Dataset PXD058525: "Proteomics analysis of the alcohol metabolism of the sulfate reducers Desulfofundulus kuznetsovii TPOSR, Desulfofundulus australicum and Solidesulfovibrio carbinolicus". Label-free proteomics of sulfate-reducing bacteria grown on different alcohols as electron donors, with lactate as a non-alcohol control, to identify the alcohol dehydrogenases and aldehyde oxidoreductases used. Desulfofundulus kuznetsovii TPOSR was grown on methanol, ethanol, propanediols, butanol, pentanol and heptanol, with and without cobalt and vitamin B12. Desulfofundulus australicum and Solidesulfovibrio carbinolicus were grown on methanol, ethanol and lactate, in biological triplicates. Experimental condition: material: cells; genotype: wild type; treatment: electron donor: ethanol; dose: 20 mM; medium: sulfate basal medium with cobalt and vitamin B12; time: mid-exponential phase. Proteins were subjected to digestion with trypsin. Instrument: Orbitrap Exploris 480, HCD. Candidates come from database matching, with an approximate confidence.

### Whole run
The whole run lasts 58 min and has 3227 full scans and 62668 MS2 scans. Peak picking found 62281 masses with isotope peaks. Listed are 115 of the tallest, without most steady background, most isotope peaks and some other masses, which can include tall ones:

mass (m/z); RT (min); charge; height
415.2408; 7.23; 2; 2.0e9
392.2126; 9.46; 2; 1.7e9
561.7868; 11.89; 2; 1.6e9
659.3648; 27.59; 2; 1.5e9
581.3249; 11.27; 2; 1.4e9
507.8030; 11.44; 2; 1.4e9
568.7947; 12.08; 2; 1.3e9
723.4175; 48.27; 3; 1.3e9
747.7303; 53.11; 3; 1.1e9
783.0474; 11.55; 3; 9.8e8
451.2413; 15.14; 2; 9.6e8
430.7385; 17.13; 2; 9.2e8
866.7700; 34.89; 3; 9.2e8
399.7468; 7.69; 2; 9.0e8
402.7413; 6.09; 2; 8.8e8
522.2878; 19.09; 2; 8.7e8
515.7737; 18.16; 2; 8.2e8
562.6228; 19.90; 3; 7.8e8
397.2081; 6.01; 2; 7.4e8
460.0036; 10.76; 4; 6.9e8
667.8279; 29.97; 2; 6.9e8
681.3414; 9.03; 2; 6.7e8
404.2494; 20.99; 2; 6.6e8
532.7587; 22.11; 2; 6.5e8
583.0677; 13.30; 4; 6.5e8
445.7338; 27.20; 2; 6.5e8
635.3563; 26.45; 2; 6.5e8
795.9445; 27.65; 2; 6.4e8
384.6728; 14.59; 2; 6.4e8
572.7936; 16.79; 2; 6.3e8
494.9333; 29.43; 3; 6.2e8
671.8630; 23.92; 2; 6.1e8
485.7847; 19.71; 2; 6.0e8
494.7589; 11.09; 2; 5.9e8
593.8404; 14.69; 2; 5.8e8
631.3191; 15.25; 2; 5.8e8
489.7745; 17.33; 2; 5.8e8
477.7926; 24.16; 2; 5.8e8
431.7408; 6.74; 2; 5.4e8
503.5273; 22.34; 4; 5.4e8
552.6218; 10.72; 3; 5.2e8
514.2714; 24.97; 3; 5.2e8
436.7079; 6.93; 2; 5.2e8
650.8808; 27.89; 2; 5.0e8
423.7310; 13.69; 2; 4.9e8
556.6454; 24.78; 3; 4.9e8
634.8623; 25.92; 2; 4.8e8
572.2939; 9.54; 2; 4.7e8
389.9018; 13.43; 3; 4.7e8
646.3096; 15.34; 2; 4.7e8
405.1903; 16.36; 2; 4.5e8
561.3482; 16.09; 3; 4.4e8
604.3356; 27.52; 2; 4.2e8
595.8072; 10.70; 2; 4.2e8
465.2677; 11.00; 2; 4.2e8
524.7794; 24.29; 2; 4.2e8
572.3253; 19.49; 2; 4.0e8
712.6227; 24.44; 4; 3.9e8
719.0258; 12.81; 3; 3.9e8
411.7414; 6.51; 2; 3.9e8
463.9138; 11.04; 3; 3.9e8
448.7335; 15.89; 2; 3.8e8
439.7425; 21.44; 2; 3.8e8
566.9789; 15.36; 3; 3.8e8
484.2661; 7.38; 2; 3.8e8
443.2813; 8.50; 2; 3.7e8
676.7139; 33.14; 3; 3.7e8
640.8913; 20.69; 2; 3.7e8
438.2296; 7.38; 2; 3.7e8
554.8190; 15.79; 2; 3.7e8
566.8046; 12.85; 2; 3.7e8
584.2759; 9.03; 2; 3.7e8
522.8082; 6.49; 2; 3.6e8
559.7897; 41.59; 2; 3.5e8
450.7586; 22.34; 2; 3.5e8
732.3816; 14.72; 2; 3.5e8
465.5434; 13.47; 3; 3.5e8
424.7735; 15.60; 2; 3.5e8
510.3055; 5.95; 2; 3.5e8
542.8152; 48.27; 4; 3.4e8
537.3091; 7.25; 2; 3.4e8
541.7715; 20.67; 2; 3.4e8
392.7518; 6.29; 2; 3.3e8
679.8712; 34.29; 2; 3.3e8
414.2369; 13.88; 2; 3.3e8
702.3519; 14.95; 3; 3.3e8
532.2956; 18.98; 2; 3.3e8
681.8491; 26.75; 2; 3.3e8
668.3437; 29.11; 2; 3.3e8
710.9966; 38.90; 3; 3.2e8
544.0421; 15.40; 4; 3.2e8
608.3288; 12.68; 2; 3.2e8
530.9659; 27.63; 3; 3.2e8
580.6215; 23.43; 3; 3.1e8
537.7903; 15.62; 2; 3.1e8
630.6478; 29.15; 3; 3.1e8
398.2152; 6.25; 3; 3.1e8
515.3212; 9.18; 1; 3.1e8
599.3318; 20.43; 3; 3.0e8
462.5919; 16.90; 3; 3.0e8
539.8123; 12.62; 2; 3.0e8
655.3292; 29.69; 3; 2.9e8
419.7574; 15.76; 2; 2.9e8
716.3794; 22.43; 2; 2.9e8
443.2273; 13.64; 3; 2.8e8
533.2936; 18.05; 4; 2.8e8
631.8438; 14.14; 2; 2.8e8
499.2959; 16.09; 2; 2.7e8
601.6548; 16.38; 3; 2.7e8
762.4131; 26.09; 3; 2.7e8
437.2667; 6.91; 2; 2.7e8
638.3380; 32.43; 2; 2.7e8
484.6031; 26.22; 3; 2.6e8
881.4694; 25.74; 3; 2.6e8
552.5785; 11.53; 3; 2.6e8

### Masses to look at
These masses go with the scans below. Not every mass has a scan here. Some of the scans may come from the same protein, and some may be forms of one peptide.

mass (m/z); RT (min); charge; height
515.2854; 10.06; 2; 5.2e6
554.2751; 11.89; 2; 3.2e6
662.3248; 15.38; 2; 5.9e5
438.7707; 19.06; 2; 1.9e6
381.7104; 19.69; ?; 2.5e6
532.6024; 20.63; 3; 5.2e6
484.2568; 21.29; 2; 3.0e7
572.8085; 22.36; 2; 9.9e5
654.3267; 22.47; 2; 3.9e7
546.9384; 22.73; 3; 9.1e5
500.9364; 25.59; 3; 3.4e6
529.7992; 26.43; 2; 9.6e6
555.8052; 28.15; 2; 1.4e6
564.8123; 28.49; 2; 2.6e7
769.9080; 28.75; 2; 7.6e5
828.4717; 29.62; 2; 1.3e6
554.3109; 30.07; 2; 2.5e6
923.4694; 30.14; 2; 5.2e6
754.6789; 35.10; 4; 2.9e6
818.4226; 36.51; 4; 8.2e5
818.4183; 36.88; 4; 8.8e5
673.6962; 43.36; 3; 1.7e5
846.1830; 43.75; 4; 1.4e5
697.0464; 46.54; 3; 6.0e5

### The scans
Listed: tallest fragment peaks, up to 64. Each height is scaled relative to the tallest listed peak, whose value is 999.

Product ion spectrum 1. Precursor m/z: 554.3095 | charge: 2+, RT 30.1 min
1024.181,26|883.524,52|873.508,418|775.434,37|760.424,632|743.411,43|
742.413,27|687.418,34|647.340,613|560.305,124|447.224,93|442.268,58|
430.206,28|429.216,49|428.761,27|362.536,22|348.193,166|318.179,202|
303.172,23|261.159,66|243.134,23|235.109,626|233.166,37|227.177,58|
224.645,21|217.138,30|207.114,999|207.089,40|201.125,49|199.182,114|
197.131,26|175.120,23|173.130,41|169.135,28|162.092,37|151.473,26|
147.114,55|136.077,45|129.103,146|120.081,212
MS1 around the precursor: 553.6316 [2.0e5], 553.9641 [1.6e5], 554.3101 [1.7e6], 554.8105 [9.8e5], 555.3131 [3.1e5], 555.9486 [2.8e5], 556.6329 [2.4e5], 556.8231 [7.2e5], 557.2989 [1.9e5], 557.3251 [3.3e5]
Peaks accounted for: 120.081 Imm-F, 129.103 y(1)-H2O, 147.114 y(1), 173.130 int(LS-CO), 199.182 int(IL-CO), 201.125 int(LS), 207.114 a(2), 227.177 int(IL), 235.109 b(2), 243.134 int(LE), 261.159 y(2), 318.179 y(3), 348.193 b(3), 429.216 y(4)-H2O, 447.224 y(4), 560.305 y(5), 647.340 y(6), 742.413 y(7)-H2O, 760.424 y(7), 873.508 y(8)
Proposed sequence: SFILSLEGNK - very high

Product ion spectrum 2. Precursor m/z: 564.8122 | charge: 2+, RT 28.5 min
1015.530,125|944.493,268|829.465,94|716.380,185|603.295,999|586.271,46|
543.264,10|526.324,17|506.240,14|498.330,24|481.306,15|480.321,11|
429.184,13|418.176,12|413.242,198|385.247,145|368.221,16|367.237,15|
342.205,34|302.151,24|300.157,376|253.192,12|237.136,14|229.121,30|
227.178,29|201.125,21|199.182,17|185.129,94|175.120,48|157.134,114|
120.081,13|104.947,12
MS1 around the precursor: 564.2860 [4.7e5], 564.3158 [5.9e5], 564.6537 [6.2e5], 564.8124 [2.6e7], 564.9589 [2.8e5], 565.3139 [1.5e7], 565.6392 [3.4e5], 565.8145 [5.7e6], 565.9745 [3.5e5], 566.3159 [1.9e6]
Peaks accounted for: 157.134 a(2), 175.120 y(1), 185.129 b(2), 199.182 int(LI-CO), 201.125 int(DL-CO), 227.178 int(LI), 229.121 int(DL), 300.157 b(3), 302.151 y(5)²⁺, 342.205 int(DLI), 385.247 a(4), 413.242 b(4), 418.176 y(3)-NH3, 429.184 int(PAME), 498.330 a(5), 506.240 y(4), 526.324 b(5), 586.271 y(5)-NH3, 603.295 y(5), 716.380 y(6), 829.465 y(7), 944.493 y(8), 1015.530 y(9)
Proposed sequence: IADLIPAMER - very high

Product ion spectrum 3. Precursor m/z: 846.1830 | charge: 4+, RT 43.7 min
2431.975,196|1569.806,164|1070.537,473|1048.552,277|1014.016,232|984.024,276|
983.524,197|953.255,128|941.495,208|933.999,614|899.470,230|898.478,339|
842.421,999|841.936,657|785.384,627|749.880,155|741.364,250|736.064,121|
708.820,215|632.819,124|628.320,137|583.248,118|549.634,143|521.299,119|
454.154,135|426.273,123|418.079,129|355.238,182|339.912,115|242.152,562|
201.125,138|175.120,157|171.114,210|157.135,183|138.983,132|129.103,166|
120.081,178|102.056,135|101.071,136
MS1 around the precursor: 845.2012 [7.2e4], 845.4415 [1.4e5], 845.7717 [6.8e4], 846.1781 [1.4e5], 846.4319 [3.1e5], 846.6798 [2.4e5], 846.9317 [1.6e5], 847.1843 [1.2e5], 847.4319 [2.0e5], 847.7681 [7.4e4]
Peaks accounted for: 101.071 Imm-Q, 102.056 Imm-E, 120.081 Imm-F, 171.114 b(2), 175.120 y(1), 242.152 b(3), 355.238 b(4), 426.273 b(5), 741.364 y(12)-NH3²⁺, 749.880 y(12)²⁺, 785.384 y(13)²⁺, 841.936 y(14)²⁺, 842.421 y(6), 898.478 y(15)²⁺, 933.999 y(16)²⁺, 941.495 y(7), 983.524 y(17)²⁺, 984.024 y(17)²⁺+i, 1070.537 y(8)
Proposed sequence: GIAIADFNGDGQQEVAILAQNSVEVFNYKDR - high

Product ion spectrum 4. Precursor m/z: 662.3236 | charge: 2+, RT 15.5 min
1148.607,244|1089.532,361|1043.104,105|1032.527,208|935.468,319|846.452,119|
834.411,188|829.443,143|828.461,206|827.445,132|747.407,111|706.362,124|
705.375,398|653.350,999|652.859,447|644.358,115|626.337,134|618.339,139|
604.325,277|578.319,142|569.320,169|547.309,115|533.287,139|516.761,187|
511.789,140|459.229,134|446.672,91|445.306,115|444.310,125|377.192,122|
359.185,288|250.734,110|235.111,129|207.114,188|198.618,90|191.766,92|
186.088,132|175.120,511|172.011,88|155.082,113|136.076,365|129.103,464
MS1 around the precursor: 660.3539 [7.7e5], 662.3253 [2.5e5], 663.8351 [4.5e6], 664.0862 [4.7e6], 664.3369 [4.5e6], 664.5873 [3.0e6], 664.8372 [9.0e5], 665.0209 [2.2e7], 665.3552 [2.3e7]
Peaks accounted for: 136.076 Imm-Y, 175.120 y(1), 207.114 a(2), 235.111 b(2), 359.185 y(2)-H2O, 377.192 y(2), 459.229 y(3)-NH3, 516.761 y(9)²⁺, 533.287 y(4), 604.325 y(5), 705.375 y(6), 834.411 y(7), 935.468 y(8), 1032.527 y(9), 1089.532 y(10)
Proposed sequence: YAGPTETAGVW(+15.99)R - high

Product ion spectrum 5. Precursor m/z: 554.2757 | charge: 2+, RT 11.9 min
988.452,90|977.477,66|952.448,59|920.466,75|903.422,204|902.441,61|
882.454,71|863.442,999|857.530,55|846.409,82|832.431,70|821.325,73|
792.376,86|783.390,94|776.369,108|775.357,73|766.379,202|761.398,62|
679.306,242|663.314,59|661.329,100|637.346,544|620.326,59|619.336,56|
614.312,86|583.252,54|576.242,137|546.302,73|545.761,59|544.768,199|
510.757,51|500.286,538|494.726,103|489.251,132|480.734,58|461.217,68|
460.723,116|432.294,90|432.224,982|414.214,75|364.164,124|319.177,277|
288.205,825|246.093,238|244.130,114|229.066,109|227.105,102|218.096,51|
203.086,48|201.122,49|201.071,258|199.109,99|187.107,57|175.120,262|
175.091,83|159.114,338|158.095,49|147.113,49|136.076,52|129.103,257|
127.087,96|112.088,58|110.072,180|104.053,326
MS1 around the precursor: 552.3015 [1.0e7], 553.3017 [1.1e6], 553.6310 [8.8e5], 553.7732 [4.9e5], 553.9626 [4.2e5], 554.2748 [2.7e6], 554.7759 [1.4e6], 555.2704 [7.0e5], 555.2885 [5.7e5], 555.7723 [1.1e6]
Peaks accounted for: nothing assigned
Proposed sequence: unidentified

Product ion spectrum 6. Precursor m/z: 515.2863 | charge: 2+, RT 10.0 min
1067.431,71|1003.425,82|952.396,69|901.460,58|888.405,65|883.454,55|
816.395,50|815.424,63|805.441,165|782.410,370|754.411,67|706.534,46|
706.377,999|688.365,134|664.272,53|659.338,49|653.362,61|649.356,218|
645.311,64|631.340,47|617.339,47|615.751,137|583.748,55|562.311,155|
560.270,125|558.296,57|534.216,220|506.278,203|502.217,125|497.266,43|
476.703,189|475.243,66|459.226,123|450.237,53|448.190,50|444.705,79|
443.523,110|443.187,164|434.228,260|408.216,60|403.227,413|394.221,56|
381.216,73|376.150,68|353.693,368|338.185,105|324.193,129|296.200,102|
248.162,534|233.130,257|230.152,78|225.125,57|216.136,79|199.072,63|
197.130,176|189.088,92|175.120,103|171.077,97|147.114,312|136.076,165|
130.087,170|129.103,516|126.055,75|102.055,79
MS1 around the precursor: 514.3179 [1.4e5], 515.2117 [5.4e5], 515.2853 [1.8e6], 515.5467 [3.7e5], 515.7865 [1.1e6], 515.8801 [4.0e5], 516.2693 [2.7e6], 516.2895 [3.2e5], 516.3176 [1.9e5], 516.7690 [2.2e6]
Peaks accounted for: 102.055 Imm-E, 129.103 y(1)-H2O, 130.087 y(1)-NH3, 147.114 y(1), 197.130 a(2), 216.136 int(SK), 225.125 b(2), 230.152 y(2)-H2O, 248.162 y(2), 296.200 a(3), 324.193 b(3), 353.693 y(7)²⁺, 381.216 b(4), 394.221 y(8)-H2O²⁺, 403.227 y(8)²⁺, 434.228 y(4), 450.237 b(5)-H2O, 506.278 prec-H2O²⁺, 631.340 y(6)-H2O, 649.356 y(6), 653.362 b(7), 688.365 y(7)-H2O, 706.377 y(7), 754.411 a(8), 782.410 b(8), 805.441 y(8), 883.454 b(9)
Proposed sequence: (-17.03)-QLVGSKGETK - very high

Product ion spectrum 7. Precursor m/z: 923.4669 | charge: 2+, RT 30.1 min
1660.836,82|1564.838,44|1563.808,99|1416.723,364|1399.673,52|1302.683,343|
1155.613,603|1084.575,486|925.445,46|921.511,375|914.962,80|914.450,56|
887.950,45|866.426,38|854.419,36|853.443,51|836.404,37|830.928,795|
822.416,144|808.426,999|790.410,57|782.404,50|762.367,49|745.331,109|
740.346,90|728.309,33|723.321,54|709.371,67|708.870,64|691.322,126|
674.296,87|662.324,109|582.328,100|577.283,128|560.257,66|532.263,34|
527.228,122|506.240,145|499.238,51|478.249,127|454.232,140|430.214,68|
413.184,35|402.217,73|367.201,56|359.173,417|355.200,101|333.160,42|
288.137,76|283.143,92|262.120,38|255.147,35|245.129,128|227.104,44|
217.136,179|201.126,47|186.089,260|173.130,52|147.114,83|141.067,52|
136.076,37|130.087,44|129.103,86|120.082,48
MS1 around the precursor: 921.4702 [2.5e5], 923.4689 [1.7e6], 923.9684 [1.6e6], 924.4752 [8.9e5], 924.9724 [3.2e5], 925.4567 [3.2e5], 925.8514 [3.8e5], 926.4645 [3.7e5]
Peaks accounted for: 120.082 Imm-F, 129.103 y(1)-H2O, 130.087 y(1)-NH3, 136.076 Imm-Y, 147.114 y(1), 186.089 b(2), 217.136 int(PF-CO), 227.104 int(PE), 245.129 int(PF), 255.147 a(3), 262.120 int(FN), 283.143 b(3), 333.160 int(NFA), 355.200 int(PEK), 359.173 int(NPF), 367.201 y(3), 402.217 a(4), 413.184 b(4)-NH3, 430.214 b(4), 454.232 y(4), 506.240 int(PFNF), 527.228 b(5)-NH3, 577.283 int(PFNFA), 582.328 y(5), 662.324 int(PEKSGY), 674.296 b(6)-NH3, 691.322 b(6), 708.870 y(12)²⁺, 709.371 y(12)²⁺+i, 740.346 int(PFNFAY), 745.331 b(7)-NH3, 762.367 b(7), 782.404 y(13)²⁺, 790.410 y(7)-H2O, 808.426 y(7), 822.416 y(14)-NH3²⁺, 830.928 y(14)²⁺, 887.950 y(15)²⁺, 914.962 prec-NH3²⁺, 921.511 y(8), 1084.575 y(9), 1155.613 y(10), 1302.683 y(11), 1416.723 y(12), 1563.808 y(13), 1660.836 y(14)
Proposed sequence: ANPFNFAYLPEKSGYK - very high

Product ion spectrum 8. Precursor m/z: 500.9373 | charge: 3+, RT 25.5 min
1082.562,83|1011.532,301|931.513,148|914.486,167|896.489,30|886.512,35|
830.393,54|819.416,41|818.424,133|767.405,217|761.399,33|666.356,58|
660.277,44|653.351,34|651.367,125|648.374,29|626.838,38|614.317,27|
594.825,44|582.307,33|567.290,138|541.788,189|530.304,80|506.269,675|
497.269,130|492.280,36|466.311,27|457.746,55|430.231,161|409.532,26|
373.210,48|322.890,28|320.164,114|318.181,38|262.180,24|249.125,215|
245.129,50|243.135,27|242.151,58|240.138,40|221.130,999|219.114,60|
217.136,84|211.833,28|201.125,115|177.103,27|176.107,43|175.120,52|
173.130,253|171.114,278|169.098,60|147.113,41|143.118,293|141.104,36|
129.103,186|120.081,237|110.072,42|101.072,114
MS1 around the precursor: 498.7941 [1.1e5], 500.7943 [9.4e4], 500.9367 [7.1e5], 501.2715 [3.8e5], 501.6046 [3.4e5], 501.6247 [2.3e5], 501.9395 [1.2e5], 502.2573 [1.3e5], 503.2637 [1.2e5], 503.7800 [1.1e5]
Peaks accounted for: 110.072 Imm-H, 120.081 Imm-F, 129.103 y(1)-H2O, 141.104 int(AP-CO), 143.118 int(AV-CO), 147.113 y(1), 169.098 int(AP), 171.114 int(AV), 173.130 int(TV-CO), 201.125 int(TV), 217.136 int(PF-CO), 219.114 int(FA), 221.130 a(2), 242.151 int(AVA), 245.129 int(PF), 249.125 b(2), 318.181 int(FAV), 320.164 b(3), 373.210 y(3), 430.231 y(4), 457.746 y(8)²⁺, 497.269 y(9)-H2O²⁺, 506.269 y(9)²⁺, 541.788 y(10)²⁺, 567.290 y(5), 582.307 y(11)-H2O²⁺, 626.838 y(12)²⁺, 666.356 y(6), 767.405 y(7), 914.486 y(8), 1011.532 y(9), 1082.562 y(10)
Proposed sequence: TFAVAPFTVHGPEK - very high

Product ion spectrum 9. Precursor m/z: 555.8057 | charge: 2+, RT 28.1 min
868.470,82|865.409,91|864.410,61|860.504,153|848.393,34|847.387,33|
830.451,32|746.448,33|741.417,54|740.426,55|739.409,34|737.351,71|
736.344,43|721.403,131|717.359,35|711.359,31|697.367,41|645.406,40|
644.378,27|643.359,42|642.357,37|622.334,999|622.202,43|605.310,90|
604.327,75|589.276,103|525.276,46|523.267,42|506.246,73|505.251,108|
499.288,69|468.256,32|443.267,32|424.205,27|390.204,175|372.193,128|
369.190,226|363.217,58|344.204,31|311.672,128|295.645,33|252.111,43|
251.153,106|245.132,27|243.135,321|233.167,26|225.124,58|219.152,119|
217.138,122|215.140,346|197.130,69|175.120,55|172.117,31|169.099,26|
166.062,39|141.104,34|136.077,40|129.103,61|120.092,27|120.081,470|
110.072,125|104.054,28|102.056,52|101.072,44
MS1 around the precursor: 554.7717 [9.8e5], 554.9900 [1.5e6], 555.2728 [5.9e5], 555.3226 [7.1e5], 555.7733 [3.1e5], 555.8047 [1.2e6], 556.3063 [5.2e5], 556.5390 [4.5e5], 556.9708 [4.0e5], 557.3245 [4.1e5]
Peaks accounted for: 102.056 a(1), 110.072 Imm-H, 120.081 Imm-F, 197.130 int(VP), 215.140 a(2), 225.124 b(2)-H2O, 243.135 b(2), 252.111 int(HN), 311.672 y(6)²⁺, 369.190 y(3), 372.193 b(3)-H2O, 390.204 b(3), 468.256 y(4), 505.251 int(PGVHN), 525.276 y(5), 605.310 y(6)-NH3, 622.334 y(6), 721.403 y(7), 868.470 y(8)
Proposed sequence: ELFVPGVHNV - very high

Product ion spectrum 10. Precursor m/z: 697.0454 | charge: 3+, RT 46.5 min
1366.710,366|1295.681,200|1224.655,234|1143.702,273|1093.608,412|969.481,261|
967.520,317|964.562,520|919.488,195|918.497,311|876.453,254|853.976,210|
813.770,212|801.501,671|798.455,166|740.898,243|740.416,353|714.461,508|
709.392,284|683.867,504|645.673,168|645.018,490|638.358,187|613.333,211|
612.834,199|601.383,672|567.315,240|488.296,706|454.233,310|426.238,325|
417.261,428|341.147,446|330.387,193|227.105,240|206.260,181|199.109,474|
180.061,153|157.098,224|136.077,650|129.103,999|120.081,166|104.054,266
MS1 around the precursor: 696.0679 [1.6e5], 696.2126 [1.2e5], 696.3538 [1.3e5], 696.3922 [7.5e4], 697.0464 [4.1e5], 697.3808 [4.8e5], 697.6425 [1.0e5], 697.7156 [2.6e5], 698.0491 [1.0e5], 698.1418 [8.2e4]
Peaks accounted for: 104.054 Imm-M, 129.103 a(2), 136.077 Imm-Y, 157.098 b(2), 199.109 int(PE-CO), 227.105 int(PE), 341.147 int(PEN), 417.261 y(4), 454.233 int(PENL), 488.296 y(5), 567.315 int(PENLL), 601.383 y(6), 612.834 y(11)²⁺, 613.333 y(11)²⁺+i, 638.358 int(PENLLA), 645.018 y(18)³⁺, 683.867 y(13)²⁺, 714.461 y(7), 740.416 y(14)²⁺, 801.501 y(8), 853.976 y(16)²⁺, 918.497 y(17)²⁺, 964.562 y(9), 1093.608 y(10), 1224.655 y(11), 1295.681 y(12), 1366.710 y(13)
Proposed sequence: GVPENLLAAMEYSLLAGGKR - very high

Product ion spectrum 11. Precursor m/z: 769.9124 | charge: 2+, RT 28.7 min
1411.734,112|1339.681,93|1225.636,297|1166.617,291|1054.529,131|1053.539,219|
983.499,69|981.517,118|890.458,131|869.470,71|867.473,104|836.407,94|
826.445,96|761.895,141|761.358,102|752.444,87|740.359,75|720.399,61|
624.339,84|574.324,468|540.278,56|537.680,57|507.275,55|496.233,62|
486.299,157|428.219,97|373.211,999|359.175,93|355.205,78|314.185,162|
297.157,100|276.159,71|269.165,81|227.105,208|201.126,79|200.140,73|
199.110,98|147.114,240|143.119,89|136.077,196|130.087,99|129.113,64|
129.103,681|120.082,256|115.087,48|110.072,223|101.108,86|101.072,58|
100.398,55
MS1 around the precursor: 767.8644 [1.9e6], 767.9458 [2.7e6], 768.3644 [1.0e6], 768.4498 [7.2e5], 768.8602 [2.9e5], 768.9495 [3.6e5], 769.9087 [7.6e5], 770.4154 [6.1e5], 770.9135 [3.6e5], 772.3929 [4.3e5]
Peaks accounted for: 101.108 a(1), 120.082 Imm-F, 129.103 y(1)-H2O, 130.087 y(1)-NH3, 136.077 Imm-Y, 147.114 y(1), 199.110 int(PE-CO), 200.140 b(2), 227.105 int(PE), 276.159 y(2), 297.157 b(3)-NH3, 314.185 b(3), 355.205 y(3)-H2O, 359.175 int(NPF), 373.211 y(3), 486.299 y(4), 720.399 y(6), 867.473 y(7), 890.458 b(8), 981.517 y(8), 1053.539 b(9), 1166.617 b(10), 1225.636 y(10), 1339.681 y(11)
Proposed sequence: KANPFNFAYLPEK - very high

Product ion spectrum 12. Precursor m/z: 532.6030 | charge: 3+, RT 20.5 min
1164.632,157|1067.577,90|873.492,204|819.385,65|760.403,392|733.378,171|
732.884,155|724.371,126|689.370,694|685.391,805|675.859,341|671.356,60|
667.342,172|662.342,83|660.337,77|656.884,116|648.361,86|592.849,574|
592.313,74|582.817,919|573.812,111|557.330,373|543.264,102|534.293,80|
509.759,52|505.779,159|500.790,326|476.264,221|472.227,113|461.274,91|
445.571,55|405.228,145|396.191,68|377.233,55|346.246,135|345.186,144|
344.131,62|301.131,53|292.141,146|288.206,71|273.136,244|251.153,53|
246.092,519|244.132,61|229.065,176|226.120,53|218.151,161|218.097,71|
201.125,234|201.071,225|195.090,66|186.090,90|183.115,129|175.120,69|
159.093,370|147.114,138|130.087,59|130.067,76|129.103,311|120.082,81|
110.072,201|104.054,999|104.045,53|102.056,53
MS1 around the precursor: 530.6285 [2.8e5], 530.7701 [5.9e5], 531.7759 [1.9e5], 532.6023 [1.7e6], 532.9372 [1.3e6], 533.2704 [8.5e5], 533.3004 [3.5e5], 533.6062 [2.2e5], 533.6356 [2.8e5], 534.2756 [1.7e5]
Peaks accounted for: 104.054 Imm-M, 110.072 Imm-H, 129.103 y(1)-H2O, 130.087 y(1)-NH3, 147.114 y(1), 159.093 Imm-W, 195.090 int(GH), 201.125 y(2)-NH3, 218.097 a(2), 218.151 y(2), 229.065 b(2)-NH3, 244.132 int(DK), 246.092 b(2), 251.153 int(HL), 273.136 int(NW-CO), 292.141 int(PGH), 301.131 int(NW), 344.131 int(PMD), 345.186 y(6)²⁺, 346.246 y(3), 405.228 int(PGHL), 461.274 y(4), 472.227 int(PMDK), 476.264 int(PGHLA), 505.779 y(9)²⁺, 534.293 y(10)²⁺, 543.264 int(PMDKA), 573.812 y(11)-H2O²⁺, 582.817 y(11)²⁺, 592.313 y(5), 667.342 y(12)-NH3²⁺, 671.356 y(6)-H2O, 675.859 y(12)²⁺, 689.370 y(6), 724.371 y(13)-NH3²⁺, 732.884 y(13)²⁺, 760.403 y(7), 873.492 y(8), 1067.577 y(10), 1164.632 y(11)
Proposed sequence: MNWPGHLAPMDKAK - very high

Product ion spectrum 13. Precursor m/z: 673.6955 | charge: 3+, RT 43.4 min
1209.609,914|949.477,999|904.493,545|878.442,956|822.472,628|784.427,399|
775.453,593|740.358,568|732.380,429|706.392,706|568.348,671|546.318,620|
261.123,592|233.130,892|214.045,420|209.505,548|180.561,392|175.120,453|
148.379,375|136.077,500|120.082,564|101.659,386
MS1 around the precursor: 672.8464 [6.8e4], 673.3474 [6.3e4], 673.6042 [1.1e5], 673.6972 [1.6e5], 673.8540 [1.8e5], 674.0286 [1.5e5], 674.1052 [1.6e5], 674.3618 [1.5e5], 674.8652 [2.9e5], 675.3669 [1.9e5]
Peaks accounted for: 120.082 Imm-F, 136.077 Imm-Y, 175.120 y(1), 233.130 int(PY-CO), 261.123 int(PY), 568.348 b(7), 706.392 y(6), 878.442 y(8), 949.477 y(9)
Proposed sequence: VAAAIAAIEPYAGDAAEFLR - high

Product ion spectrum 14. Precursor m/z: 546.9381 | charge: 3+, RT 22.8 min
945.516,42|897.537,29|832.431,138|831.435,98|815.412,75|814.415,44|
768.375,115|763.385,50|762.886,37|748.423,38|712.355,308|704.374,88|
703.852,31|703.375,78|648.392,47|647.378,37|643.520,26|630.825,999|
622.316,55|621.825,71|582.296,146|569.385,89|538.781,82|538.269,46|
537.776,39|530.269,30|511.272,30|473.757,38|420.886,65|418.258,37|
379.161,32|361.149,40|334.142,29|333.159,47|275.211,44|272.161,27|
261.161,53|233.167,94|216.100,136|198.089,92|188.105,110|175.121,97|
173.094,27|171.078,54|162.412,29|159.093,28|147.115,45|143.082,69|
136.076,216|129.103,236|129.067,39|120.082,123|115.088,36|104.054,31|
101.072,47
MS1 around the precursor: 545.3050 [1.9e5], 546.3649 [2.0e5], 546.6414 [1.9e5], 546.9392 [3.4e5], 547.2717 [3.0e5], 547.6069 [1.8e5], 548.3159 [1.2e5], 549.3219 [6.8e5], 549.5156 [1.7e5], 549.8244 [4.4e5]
Peaks accounted for: 104.054 Imm-M, 136.076 Imm-Y, 175.121 y(1), 188.105 a(2), 198.089 b(2)-H2O, 216.100 b(2), 361.149 b(3)-H2O, 379.161 b(3), 418.258 y(3), 420.886 y(11)³⁺, 530.269 y(4)-NH3, 538.781 y(9)²⁺, 582.296 y(10)²⁺, 621.825 y(11)-H2O²⁺, 622.316 y(11)-NH3²⁺, 630.825 y(11)²⁺, 703.852 y(12)-NH3²⁺, 712.355 y(12)²⁺, 762.886 y(13)²⁺, 763.385 y(13)²⁺+i, 814.415 y(7)-H2O, 815.412 y(7)-NH3, 832.431 y(7), 945.516 y(8)
Proposed sequence: NTYPSMIGLDESRR - very high

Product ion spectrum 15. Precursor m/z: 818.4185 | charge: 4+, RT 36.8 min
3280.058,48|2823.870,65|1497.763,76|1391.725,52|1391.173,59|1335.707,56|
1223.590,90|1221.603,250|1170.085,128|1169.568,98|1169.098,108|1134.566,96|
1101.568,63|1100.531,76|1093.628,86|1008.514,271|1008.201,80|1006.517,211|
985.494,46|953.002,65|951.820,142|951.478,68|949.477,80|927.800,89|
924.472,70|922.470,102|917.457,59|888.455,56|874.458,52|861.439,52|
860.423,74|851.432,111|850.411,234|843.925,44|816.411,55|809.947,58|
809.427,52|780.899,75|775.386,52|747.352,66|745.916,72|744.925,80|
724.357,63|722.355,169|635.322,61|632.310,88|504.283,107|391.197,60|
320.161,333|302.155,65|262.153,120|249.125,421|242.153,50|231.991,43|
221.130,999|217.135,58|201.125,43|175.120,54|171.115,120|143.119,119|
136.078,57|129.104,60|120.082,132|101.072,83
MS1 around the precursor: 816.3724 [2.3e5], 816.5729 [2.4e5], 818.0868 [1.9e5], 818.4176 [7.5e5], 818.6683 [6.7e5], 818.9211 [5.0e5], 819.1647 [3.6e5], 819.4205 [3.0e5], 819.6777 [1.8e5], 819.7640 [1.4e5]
Relative to scan 8, this peptide measures about 1769.85 Da heavier. The peaks in common include that scan's b(2) and b(3). Moved by the same mass, divided by the ion's charge: scan 8's y(9)²⁺ to 1391.173 (y(24)²⁺ here).
Peaks accounted for: 101.072 Imm-Q, 120.082 Imm-F, 136.078 Imm-Y, 143.119 int(AV-CO), 171.115 int(AV), 175.120 y(1), 201.125 int(TV), 221.130 a(2), 242.153 int(AVA), 249.125 b(2), 262.153 y(2), 302.155 b(3)-H2O, 320.161 b(3), 391.197 y(3), 504.283 y(4), 635.322 y(5), 722.355 y(6), 850.411 y(7), 927.800 y(24)³⁺, 949.477 y(8), 951.478 y(25)³⁺, 951.820 y(25)³⁺+i, 1006.517 y(9), 1100.531 y(19)²⁺, 1134.566 y(10), 1221.603 y(11), 1391.173 y(24)²⁺, 1497.763 y(13)
Proposed sequence: TFAVAPFTVHGPEKYQYLSQGVQSMLESR - very high

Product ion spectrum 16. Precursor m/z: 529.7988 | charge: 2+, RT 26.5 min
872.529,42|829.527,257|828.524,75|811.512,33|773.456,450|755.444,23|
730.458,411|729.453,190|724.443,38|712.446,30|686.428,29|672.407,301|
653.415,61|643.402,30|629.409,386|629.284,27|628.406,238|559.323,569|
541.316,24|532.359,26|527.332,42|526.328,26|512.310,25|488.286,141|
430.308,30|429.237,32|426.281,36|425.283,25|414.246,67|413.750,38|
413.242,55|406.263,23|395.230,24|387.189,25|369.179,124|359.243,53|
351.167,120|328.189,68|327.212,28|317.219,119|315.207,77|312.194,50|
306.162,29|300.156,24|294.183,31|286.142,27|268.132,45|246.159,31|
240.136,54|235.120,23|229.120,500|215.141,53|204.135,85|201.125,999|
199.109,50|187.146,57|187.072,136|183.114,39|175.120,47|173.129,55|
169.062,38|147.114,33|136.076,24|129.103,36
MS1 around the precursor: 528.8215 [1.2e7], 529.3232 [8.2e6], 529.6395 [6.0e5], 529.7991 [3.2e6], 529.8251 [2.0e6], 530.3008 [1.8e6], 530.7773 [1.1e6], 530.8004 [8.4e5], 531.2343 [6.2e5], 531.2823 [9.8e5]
Peaks accounted for: 169.062 b(2)-H2O, 175.120 y(1), 187.072 b(2), 246.159 y(2), 268.132 b(3)-H2O, 286.142 b(3), 359.243 y(3), 369.179 b(4)-H2O, 387.189 b(4), 488.286 y(4), 541.316 y(5)-H2O, 559.323 y(5), 672.407 y(6), 755.444 y(7)-H2O, 773.456 y(7), 872.529 y(8)
Proposed sequence: EGVTLAELAR - very high
Probable second peptide in the scan: DLVTPTIIGK [z=2] - 147.114 y(1), 204.135 y(2), 229.120 b(2), 317.219 y(3), 328.189 b(3), 429.237 b(4), 430.308 y(4), 628.406 y(6), 729.453 y(7), 828.524 y(8)

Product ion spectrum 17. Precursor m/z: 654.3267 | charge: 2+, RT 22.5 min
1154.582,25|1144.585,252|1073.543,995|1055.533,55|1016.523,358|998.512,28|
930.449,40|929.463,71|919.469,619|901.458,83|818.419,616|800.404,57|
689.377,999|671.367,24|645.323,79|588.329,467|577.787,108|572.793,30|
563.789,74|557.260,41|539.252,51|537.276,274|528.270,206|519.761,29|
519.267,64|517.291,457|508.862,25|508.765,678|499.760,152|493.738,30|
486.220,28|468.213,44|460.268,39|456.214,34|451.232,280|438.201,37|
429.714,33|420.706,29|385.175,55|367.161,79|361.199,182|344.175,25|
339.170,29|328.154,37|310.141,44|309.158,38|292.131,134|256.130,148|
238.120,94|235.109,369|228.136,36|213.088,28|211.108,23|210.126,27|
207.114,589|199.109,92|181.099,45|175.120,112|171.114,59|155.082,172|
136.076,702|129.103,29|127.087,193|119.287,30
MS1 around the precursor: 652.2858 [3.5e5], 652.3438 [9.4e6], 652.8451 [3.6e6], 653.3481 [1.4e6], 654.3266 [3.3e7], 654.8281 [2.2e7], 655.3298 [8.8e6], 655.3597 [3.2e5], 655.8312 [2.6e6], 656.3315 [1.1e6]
Relative to scan 4, this peptide measures about 15.99 Da lighter. Recurring here: that scan's b(2) and y(1). Shifted by that mass: that scan's y(2) to 361.199, y(4) to 517.291, y(5) to 588.329, y(6) to 689.377, y(7) to 818.419.
Peaks accounted for: 127.087 int(GP-CO), 136.076 Imm-Y, 155.082 int(GP), 171.114 int(PT-CO), 175.120 y(1), 181.099 int(PT-H2O), 199.109 int(PT), 207.114 a(2), 228.136 int(AGV), 235.109 b(2), 238.120 int(GPT-H2O), 256.130 int(GPT), 292.131 b(3), 310.141 int(PTE-H2O), 328.154 int(PTE), 344.175 y(2)-NH3, 361.199 y(2), 385.175 int(GPTE), 451.232 y(8)-H2O²⁺, 460.268 y(3), 499.760 y(9)-H2O²⁺, 508.765 y(9)²⁺, 517.291 y(4), 528.270 y(10)-H2O²⁺, 537.276 y(10)²⁺, 557.260 int(PTETAG), 563.789 y(11)-H2O²⁺, 572.793 y(11)²⁺, 588.329 y(5), 645.323 prec-H2O²⁺, 671.367 y(6)-H2O, 689.377 y(6), 800.404 y(7)-H2O, 818.419 y(7), 901.458 y(8)-H2O, 919.469 y(8), 998.512 y(9)-H2O, 1016.523 y(9), 1055.533 y(10)-H2O, 1073.543 y(10), 1144.585 y(11)
Proposed sequence: YAGPTETAGVWR - very high

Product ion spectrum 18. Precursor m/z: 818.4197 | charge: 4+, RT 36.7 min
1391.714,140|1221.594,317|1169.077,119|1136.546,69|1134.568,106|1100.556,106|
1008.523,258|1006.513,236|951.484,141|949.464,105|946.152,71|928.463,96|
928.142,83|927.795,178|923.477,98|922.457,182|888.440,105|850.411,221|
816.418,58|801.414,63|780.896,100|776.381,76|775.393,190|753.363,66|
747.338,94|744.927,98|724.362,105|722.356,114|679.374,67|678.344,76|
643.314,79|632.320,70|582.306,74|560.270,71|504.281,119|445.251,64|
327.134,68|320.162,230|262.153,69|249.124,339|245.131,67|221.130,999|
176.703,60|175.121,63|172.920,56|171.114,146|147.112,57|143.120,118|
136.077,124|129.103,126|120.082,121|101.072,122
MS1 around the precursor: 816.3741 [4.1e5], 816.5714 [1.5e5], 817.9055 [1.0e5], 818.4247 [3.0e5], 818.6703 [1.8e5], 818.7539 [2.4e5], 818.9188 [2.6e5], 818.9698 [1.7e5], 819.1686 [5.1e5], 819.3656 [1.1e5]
Same precursor as scan 15 and at about the same time. Shared peaks include that scan's y(7), y(8), y(9), y(10), y(11), y(19)²⁺, y(24)³⁺ and y(25)³⁺.
Peaks accounted for: 101.072 Imm-Q, 120.082 Imm-F, 136.077 Imm-Y, 143.120 int(AV-CO), 171.114 int(AV), 175.121 y(1), 221.130 a(2), 245.131 y(2)-NH3, 249.124 b(2), 262.153 y(2), 320.162 b(3), 445.251 int(PFTV), 504.281 y(4), 582.306 int(PFTVH), 722.356 y(6), 850.411 y(7), 927.795 y(24)³⁺, 949.464 y(8), 951.484 y(25)³⁺, 1006.513 y(9), 1100.556 y(19)²⁺, 1134.568 y(10), 1169.077 y(20)²⁺, 1221.594 y(11)
Proposed sequence: TFAVAPFTVHGPEKYQYLSQGVQSMLESR - very high

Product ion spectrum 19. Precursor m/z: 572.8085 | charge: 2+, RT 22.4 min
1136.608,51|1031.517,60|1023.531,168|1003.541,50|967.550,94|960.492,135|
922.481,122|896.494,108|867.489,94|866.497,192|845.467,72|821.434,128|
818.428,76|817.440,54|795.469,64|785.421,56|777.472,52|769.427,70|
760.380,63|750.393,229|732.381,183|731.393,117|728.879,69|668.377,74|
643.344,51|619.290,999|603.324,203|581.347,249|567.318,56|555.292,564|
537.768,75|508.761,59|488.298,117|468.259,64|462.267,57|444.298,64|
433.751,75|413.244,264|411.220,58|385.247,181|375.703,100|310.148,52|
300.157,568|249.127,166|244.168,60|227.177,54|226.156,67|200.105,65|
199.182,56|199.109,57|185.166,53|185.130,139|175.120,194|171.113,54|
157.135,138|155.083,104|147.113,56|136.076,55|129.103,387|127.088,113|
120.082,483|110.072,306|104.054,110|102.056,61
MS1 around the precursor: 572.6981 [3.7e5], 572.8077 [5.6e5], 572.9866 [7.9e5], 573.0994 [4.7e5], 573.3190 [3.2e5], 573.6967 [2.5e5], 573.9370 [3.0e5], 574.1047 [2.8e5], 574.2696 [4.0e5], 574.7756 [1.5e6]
Compared with scan 2, this peptide measures about 15.99 Da heavier. Shared peaks include scan 2's b(2), b(3), b(4) and y(1). Moved by the same mass, divided by the ion's charge: that scan's y(5) to 619.290, y(5)²⁺ to 310.148, y(6) to 732.381, y(7) to 845.467, y(8) to 960.492.
Peaks accounted for: 102.056 Imm-E, 104.054 Imm-M, 157.135 a(2), 175.120 y(1), 185.130 b(2), 300.157 b(3), 310.148 y(5)²⁺, 385.247 a(4), 413.244 b(4), 555.292 y(5)-CH4SO, 619.290 y(5), 668.377 y(6)-CH4SO, 732.381 y(6), 845.467 y(7), 896.494 y(8)-CH4SO, 960.492 y(8), 1031.517 y(9)
Proposed sequence: IADLIPAM(+15.99)ER - very high

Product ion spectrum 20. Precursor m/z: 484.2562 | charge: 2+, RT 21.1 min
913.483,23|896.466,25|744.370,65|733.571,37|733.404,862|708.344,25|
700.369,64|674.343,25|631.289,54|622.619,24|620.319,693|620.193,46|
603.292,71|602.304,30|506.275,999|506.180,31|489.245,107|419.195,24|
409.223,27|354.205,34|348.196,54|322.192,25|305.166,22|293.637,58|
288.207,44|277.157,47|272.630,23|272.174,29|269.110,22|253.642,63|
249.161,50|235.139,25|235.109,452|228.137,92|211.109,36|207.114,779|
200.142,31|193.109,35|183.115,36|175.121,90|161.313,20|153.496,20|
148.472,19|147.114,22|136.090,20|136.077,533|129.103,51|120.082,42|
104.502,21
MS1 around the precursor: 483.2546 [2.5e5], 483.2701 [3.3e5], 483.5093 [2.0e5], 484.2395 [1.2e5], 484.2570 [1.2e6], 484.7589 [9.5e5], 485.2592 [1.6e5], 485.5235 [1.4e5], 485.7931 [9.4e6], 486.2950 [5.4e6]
Peaks accounted for: 120.082 Imm-F, 136.077 Imm-Y, 175.121 y(1), 200.142 int(LN-CO), 207.114 a(2), 228.137 int(LN), 235.109 b(2), 249.161 int(YL-CO), 253.642 y(4)²⁺, 277.157 int(YL), 305.166 y(2)-NH3, 322.192 y(2), 348.196 b(3), 409.223 y(3), 489.245 y(4)-NH3, 506.275 y(4), 602.304 y(5)-H2O, 603.292 y(5)-NH3, 620.319 y(5), 733.404 y(6), 896.466 y(7)
Proposed sequence: AYLNPSFR - very high

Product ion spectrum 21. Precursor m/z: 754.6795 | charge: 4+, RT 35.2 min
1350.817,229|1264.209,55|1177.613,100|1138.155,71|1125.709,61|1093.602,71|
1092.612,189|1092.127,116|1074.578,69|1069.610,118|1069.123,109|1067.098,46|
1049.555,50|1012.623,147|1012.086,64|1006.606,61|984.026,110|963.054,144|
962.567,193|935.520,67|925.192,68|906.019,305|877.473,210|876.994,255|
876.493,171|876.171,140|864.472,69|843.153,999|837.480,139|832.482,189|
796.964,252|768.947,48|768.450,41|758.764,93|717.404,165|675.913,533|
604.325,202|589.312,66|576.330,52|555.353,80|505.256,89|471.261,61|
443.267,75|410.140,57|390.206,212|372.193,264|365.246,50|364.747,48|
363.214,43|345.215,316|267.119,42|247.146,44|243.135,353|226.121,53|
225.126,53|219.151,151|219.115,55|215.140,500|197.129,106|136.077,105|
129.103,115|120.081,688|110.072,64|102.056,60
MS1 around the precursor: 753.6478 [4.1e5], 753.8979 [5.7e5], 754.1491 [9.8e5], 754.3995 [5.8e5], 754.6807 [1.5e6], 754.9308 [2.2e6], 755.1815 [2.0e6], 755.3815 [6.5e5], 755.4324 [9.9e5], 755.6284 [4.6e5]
Compared with scan 9, the neutral mass is about 1905.09 Da heavier. The peaks in common include that scan's b(2) and b(3). Shifted by that mass, divided by the ion's charge: scan 9's y(6)²⁺ to 1264.209 (y(24)²⁺ here).
Peaks accounted for: 102.056 a(1), 110.072 Imm-H, 120.081 Imm-F, 129.103 y(1)-H2O, 197.129 int(VP), 215.140 a(2), 219.115 int(FA), 219.151 int(FV-CO), 225.126 b(2)-H2O, 226.121 int(QP), 243.135 b(2), 247.146 int(FV), 345.215 y(3), 372.193 b(3)-H2O, 390.206 b(3), 471.261 b(4)-H2O, 505.256 int(PGVHN), 555.353 y(5), 604.325 int(PGVHNV), 675.913 y(12)²⁺, 758.764 y(21)³⁺, 768.450 y(14)²⁺, 768.947 y(14)²⁺+i, 796.964 y(15)²⁺, 832.482 y(16)²⁺, 843.153 y(24)³⁺, 876.171 y(25)³⁺, 906.019 y(17)²⁺, 925.192 y(26)³⁺, 962.567 y(18)²⁺, 1012.086 y(19)²⁺, 1012.623 y(9), 1069.123 y(20)²⁺, 1074.578 b(10)-H2O, 1125.709 y(10), 1264.209 y(24)²⁺, 1350.817 y(12)
Proposed sequence: ELFVPGVHNVIFAGGQPQLSTRLPLPTK - very high

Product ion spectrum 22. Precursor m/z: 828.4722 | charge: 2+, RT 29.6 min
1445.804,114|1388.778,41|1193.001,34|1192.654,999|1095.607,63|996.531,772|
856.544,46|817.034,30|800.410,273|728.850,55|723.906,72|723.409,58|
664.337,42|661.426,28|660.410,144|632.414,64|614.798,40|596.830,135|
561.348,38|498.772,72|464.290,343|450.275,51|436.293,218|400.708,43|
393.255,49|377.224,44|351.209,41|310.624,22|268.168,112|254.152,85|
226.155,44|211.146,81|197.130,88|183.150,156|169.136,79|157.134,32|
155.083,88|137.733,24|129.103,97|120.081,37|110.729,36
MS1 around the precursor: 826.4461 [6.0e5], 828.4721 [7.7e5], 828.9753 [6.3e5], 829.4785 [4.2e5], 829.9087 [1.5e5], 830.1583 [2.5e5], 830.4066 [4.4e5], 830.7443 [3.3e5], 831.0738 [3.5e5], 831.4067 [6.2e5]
Peaks accounted for: 120.081 Imm-F, 155.083 b(2), 268.168 b(3), 1095.607 b(10), 1388.778 y(12)
Proposed sequence: GPLFPNRQGKAITTR - very low

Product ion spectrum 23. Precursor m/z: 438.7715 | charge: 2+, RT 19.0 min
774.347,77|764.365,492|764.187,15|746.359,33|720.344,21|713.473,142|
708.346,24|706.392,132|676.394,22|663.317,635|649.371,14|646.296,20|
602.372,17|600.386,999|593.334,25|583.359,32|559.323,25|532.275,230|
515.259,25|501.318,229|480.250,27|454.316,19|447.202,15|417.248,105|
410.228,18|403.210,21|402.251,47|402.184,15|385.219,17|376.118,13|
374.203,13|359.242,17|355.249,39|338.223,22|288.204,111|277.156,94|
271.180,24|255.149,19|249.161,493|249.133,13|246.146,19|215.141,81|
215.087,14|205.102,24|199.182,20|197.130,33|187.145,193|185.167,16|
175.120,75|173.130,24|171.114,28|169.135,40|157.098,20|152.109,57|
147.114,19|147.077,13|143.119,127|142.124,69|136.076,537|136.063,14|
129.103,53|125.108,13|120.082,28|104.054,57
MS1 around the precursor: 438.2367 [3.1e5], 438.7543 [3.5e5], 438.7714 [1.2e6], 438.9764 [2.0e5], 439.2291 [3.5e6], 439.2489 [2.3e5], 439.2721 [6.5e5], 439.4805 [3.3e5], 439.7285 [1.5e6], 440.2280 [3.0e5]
Peaks accounted for: 136.076 Imm-Y, 147.077 y(1), 246.146 y(2), 249.161 a(2), 277.156 b(2), 355.249 int(VVR), 385.219 y(3)-NH3, 402.251 y(3), 454.316 int(VVRV), 501.318 y(4), 583.359 y(5)-NH3, 600.386 y(5), 713.473 y(6)
Proposed sequence: YIVVRVQ - very high
Probable second peptide in the scan: LTMDEIR [z=2] - 175.120 y(1), 215.141 b(2), 288.204 y(2), 417.248 y(3), 532.275 y(4), 663.317 y(5), 764.365 y(6)

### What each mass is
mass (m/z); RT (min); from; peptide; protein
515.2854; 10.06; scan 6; (-17.03)-QLVGSKGETK; VCBS repeat-containing protein (A0A4P6HGS3)
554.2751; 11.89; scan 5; no label; -
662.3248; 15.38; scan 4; YAGPTETAGVW(+15.99)R; VCBS repeat-containing protein (A0A4P6HGS3)
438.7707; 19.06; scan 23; YIVVRVQ; Polyprenyl synthetase (A0A4P6HJV2)
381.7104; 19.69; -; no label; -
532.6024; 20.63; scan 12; MNWPGHLAPMDKAK; VCBS repeat-containing protein (A0A4P6HGS3)
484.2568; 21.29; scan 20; AYLNPSFR; VCBS repeat-containing protein (A0A4P6HGS3)
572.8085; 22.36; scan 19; IADLIPAM(+15.99)ER; VCBS repeat-containing protein (A0A4P6HGS3)
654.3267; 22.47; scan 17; YAGPTETAGVWR; VCBS repeat-containing protein (A0A4P6HGS3)
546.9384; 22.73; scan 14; NTYPSMIGLDESRR; Polyprenyl synthetase (A0A4P6HJV2)
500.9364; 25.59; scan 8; TFAVAPFTVHGPEK; VCBS repeat-containing protein (A0A4P6HGS3)
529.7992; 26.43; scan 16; EGVTLAELAR; Polyprenyl synthetase (A0A4P6HJV2)
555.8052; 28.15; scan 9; ELFVPGVHNV; VCBS repeat-containing protein (A0A4P6HGS3)
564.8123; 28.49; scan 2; IADLIPAMER; VCBS repeat-containing protein (A0A4P6HGS3)
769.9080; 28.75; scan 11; KANPFNFAYLPEK; VCBS repeat-containing protein (A0A4P6HGS3)
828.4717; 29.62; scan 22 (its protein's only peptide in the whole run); GPLFPNRQGKAITTR (only a guess); Tyrosine-type recombinase/integrase (A0A6N7IP90), if the peptide is right (rests on one peptide)
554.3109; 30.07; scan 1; SFILSLEGNK; VCBS repeat-containing protein (A0A4P6HGS3)
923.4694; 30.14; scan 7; ANPFNFAYLPEKSGYK; VCBS repeat-containing protein (A0A4P6HGS3)
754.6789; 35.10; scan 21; ELFVPGVHNVIFAGGQPQLSTRLPLPTK; VCBS repeat-containing protein (A0A4P6HGS3)
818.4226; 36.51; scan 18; TFAVAPFTVHGPEKYQYLSQGVQSMLESR; VCBS repeat-containing protein (A0A4P6HGS3)
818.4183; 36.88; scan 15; TFAVAPFTVHGPEKYQYLSQGVQSMLESR; VCBS repeat-containing protein (A0A4P6HGS3)
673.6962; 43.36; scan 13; VAAAIAAIEPYAGDAAEFLR; Polyprenyl synthetase (A0A4P6HJV2)
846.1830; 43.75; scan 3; GIAIADFNGDGQQEVAILAQNSVEVFNYKDR; VCBS repeat-containing protein (A0A4P6HGS3)
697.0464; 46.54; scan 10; GVPENLLAAMEYSLLAGGKR; Polyprenyl synthetase (A0A4P6HJV2)

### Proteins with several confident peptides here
- Scans 1, 2, 3, 4, 6, 7, 8, 9, 11, 12, 15, 17, 18, 19, 20 and 21: 13 peptides of VCBS repeat-containing protein (C3Y92_03105, A0A4P6HGS3, Solidesulfovibrio carbinolicus). These scans cover residues 28-70, 131-140, 185-204, 214-244, 288-297 and 321-374 of its 555 residues.
- Scans 10, 13, 14, 16 and 23: 5 peptides of Polyprenyl synthetase (C3Y92_09320, A0A4P6HJV2, Solidesulfovibrio carbinolicus). These scans cover residues 30-49, 170-179, 250-263, 269-288 and 293-299 of its 299 residues.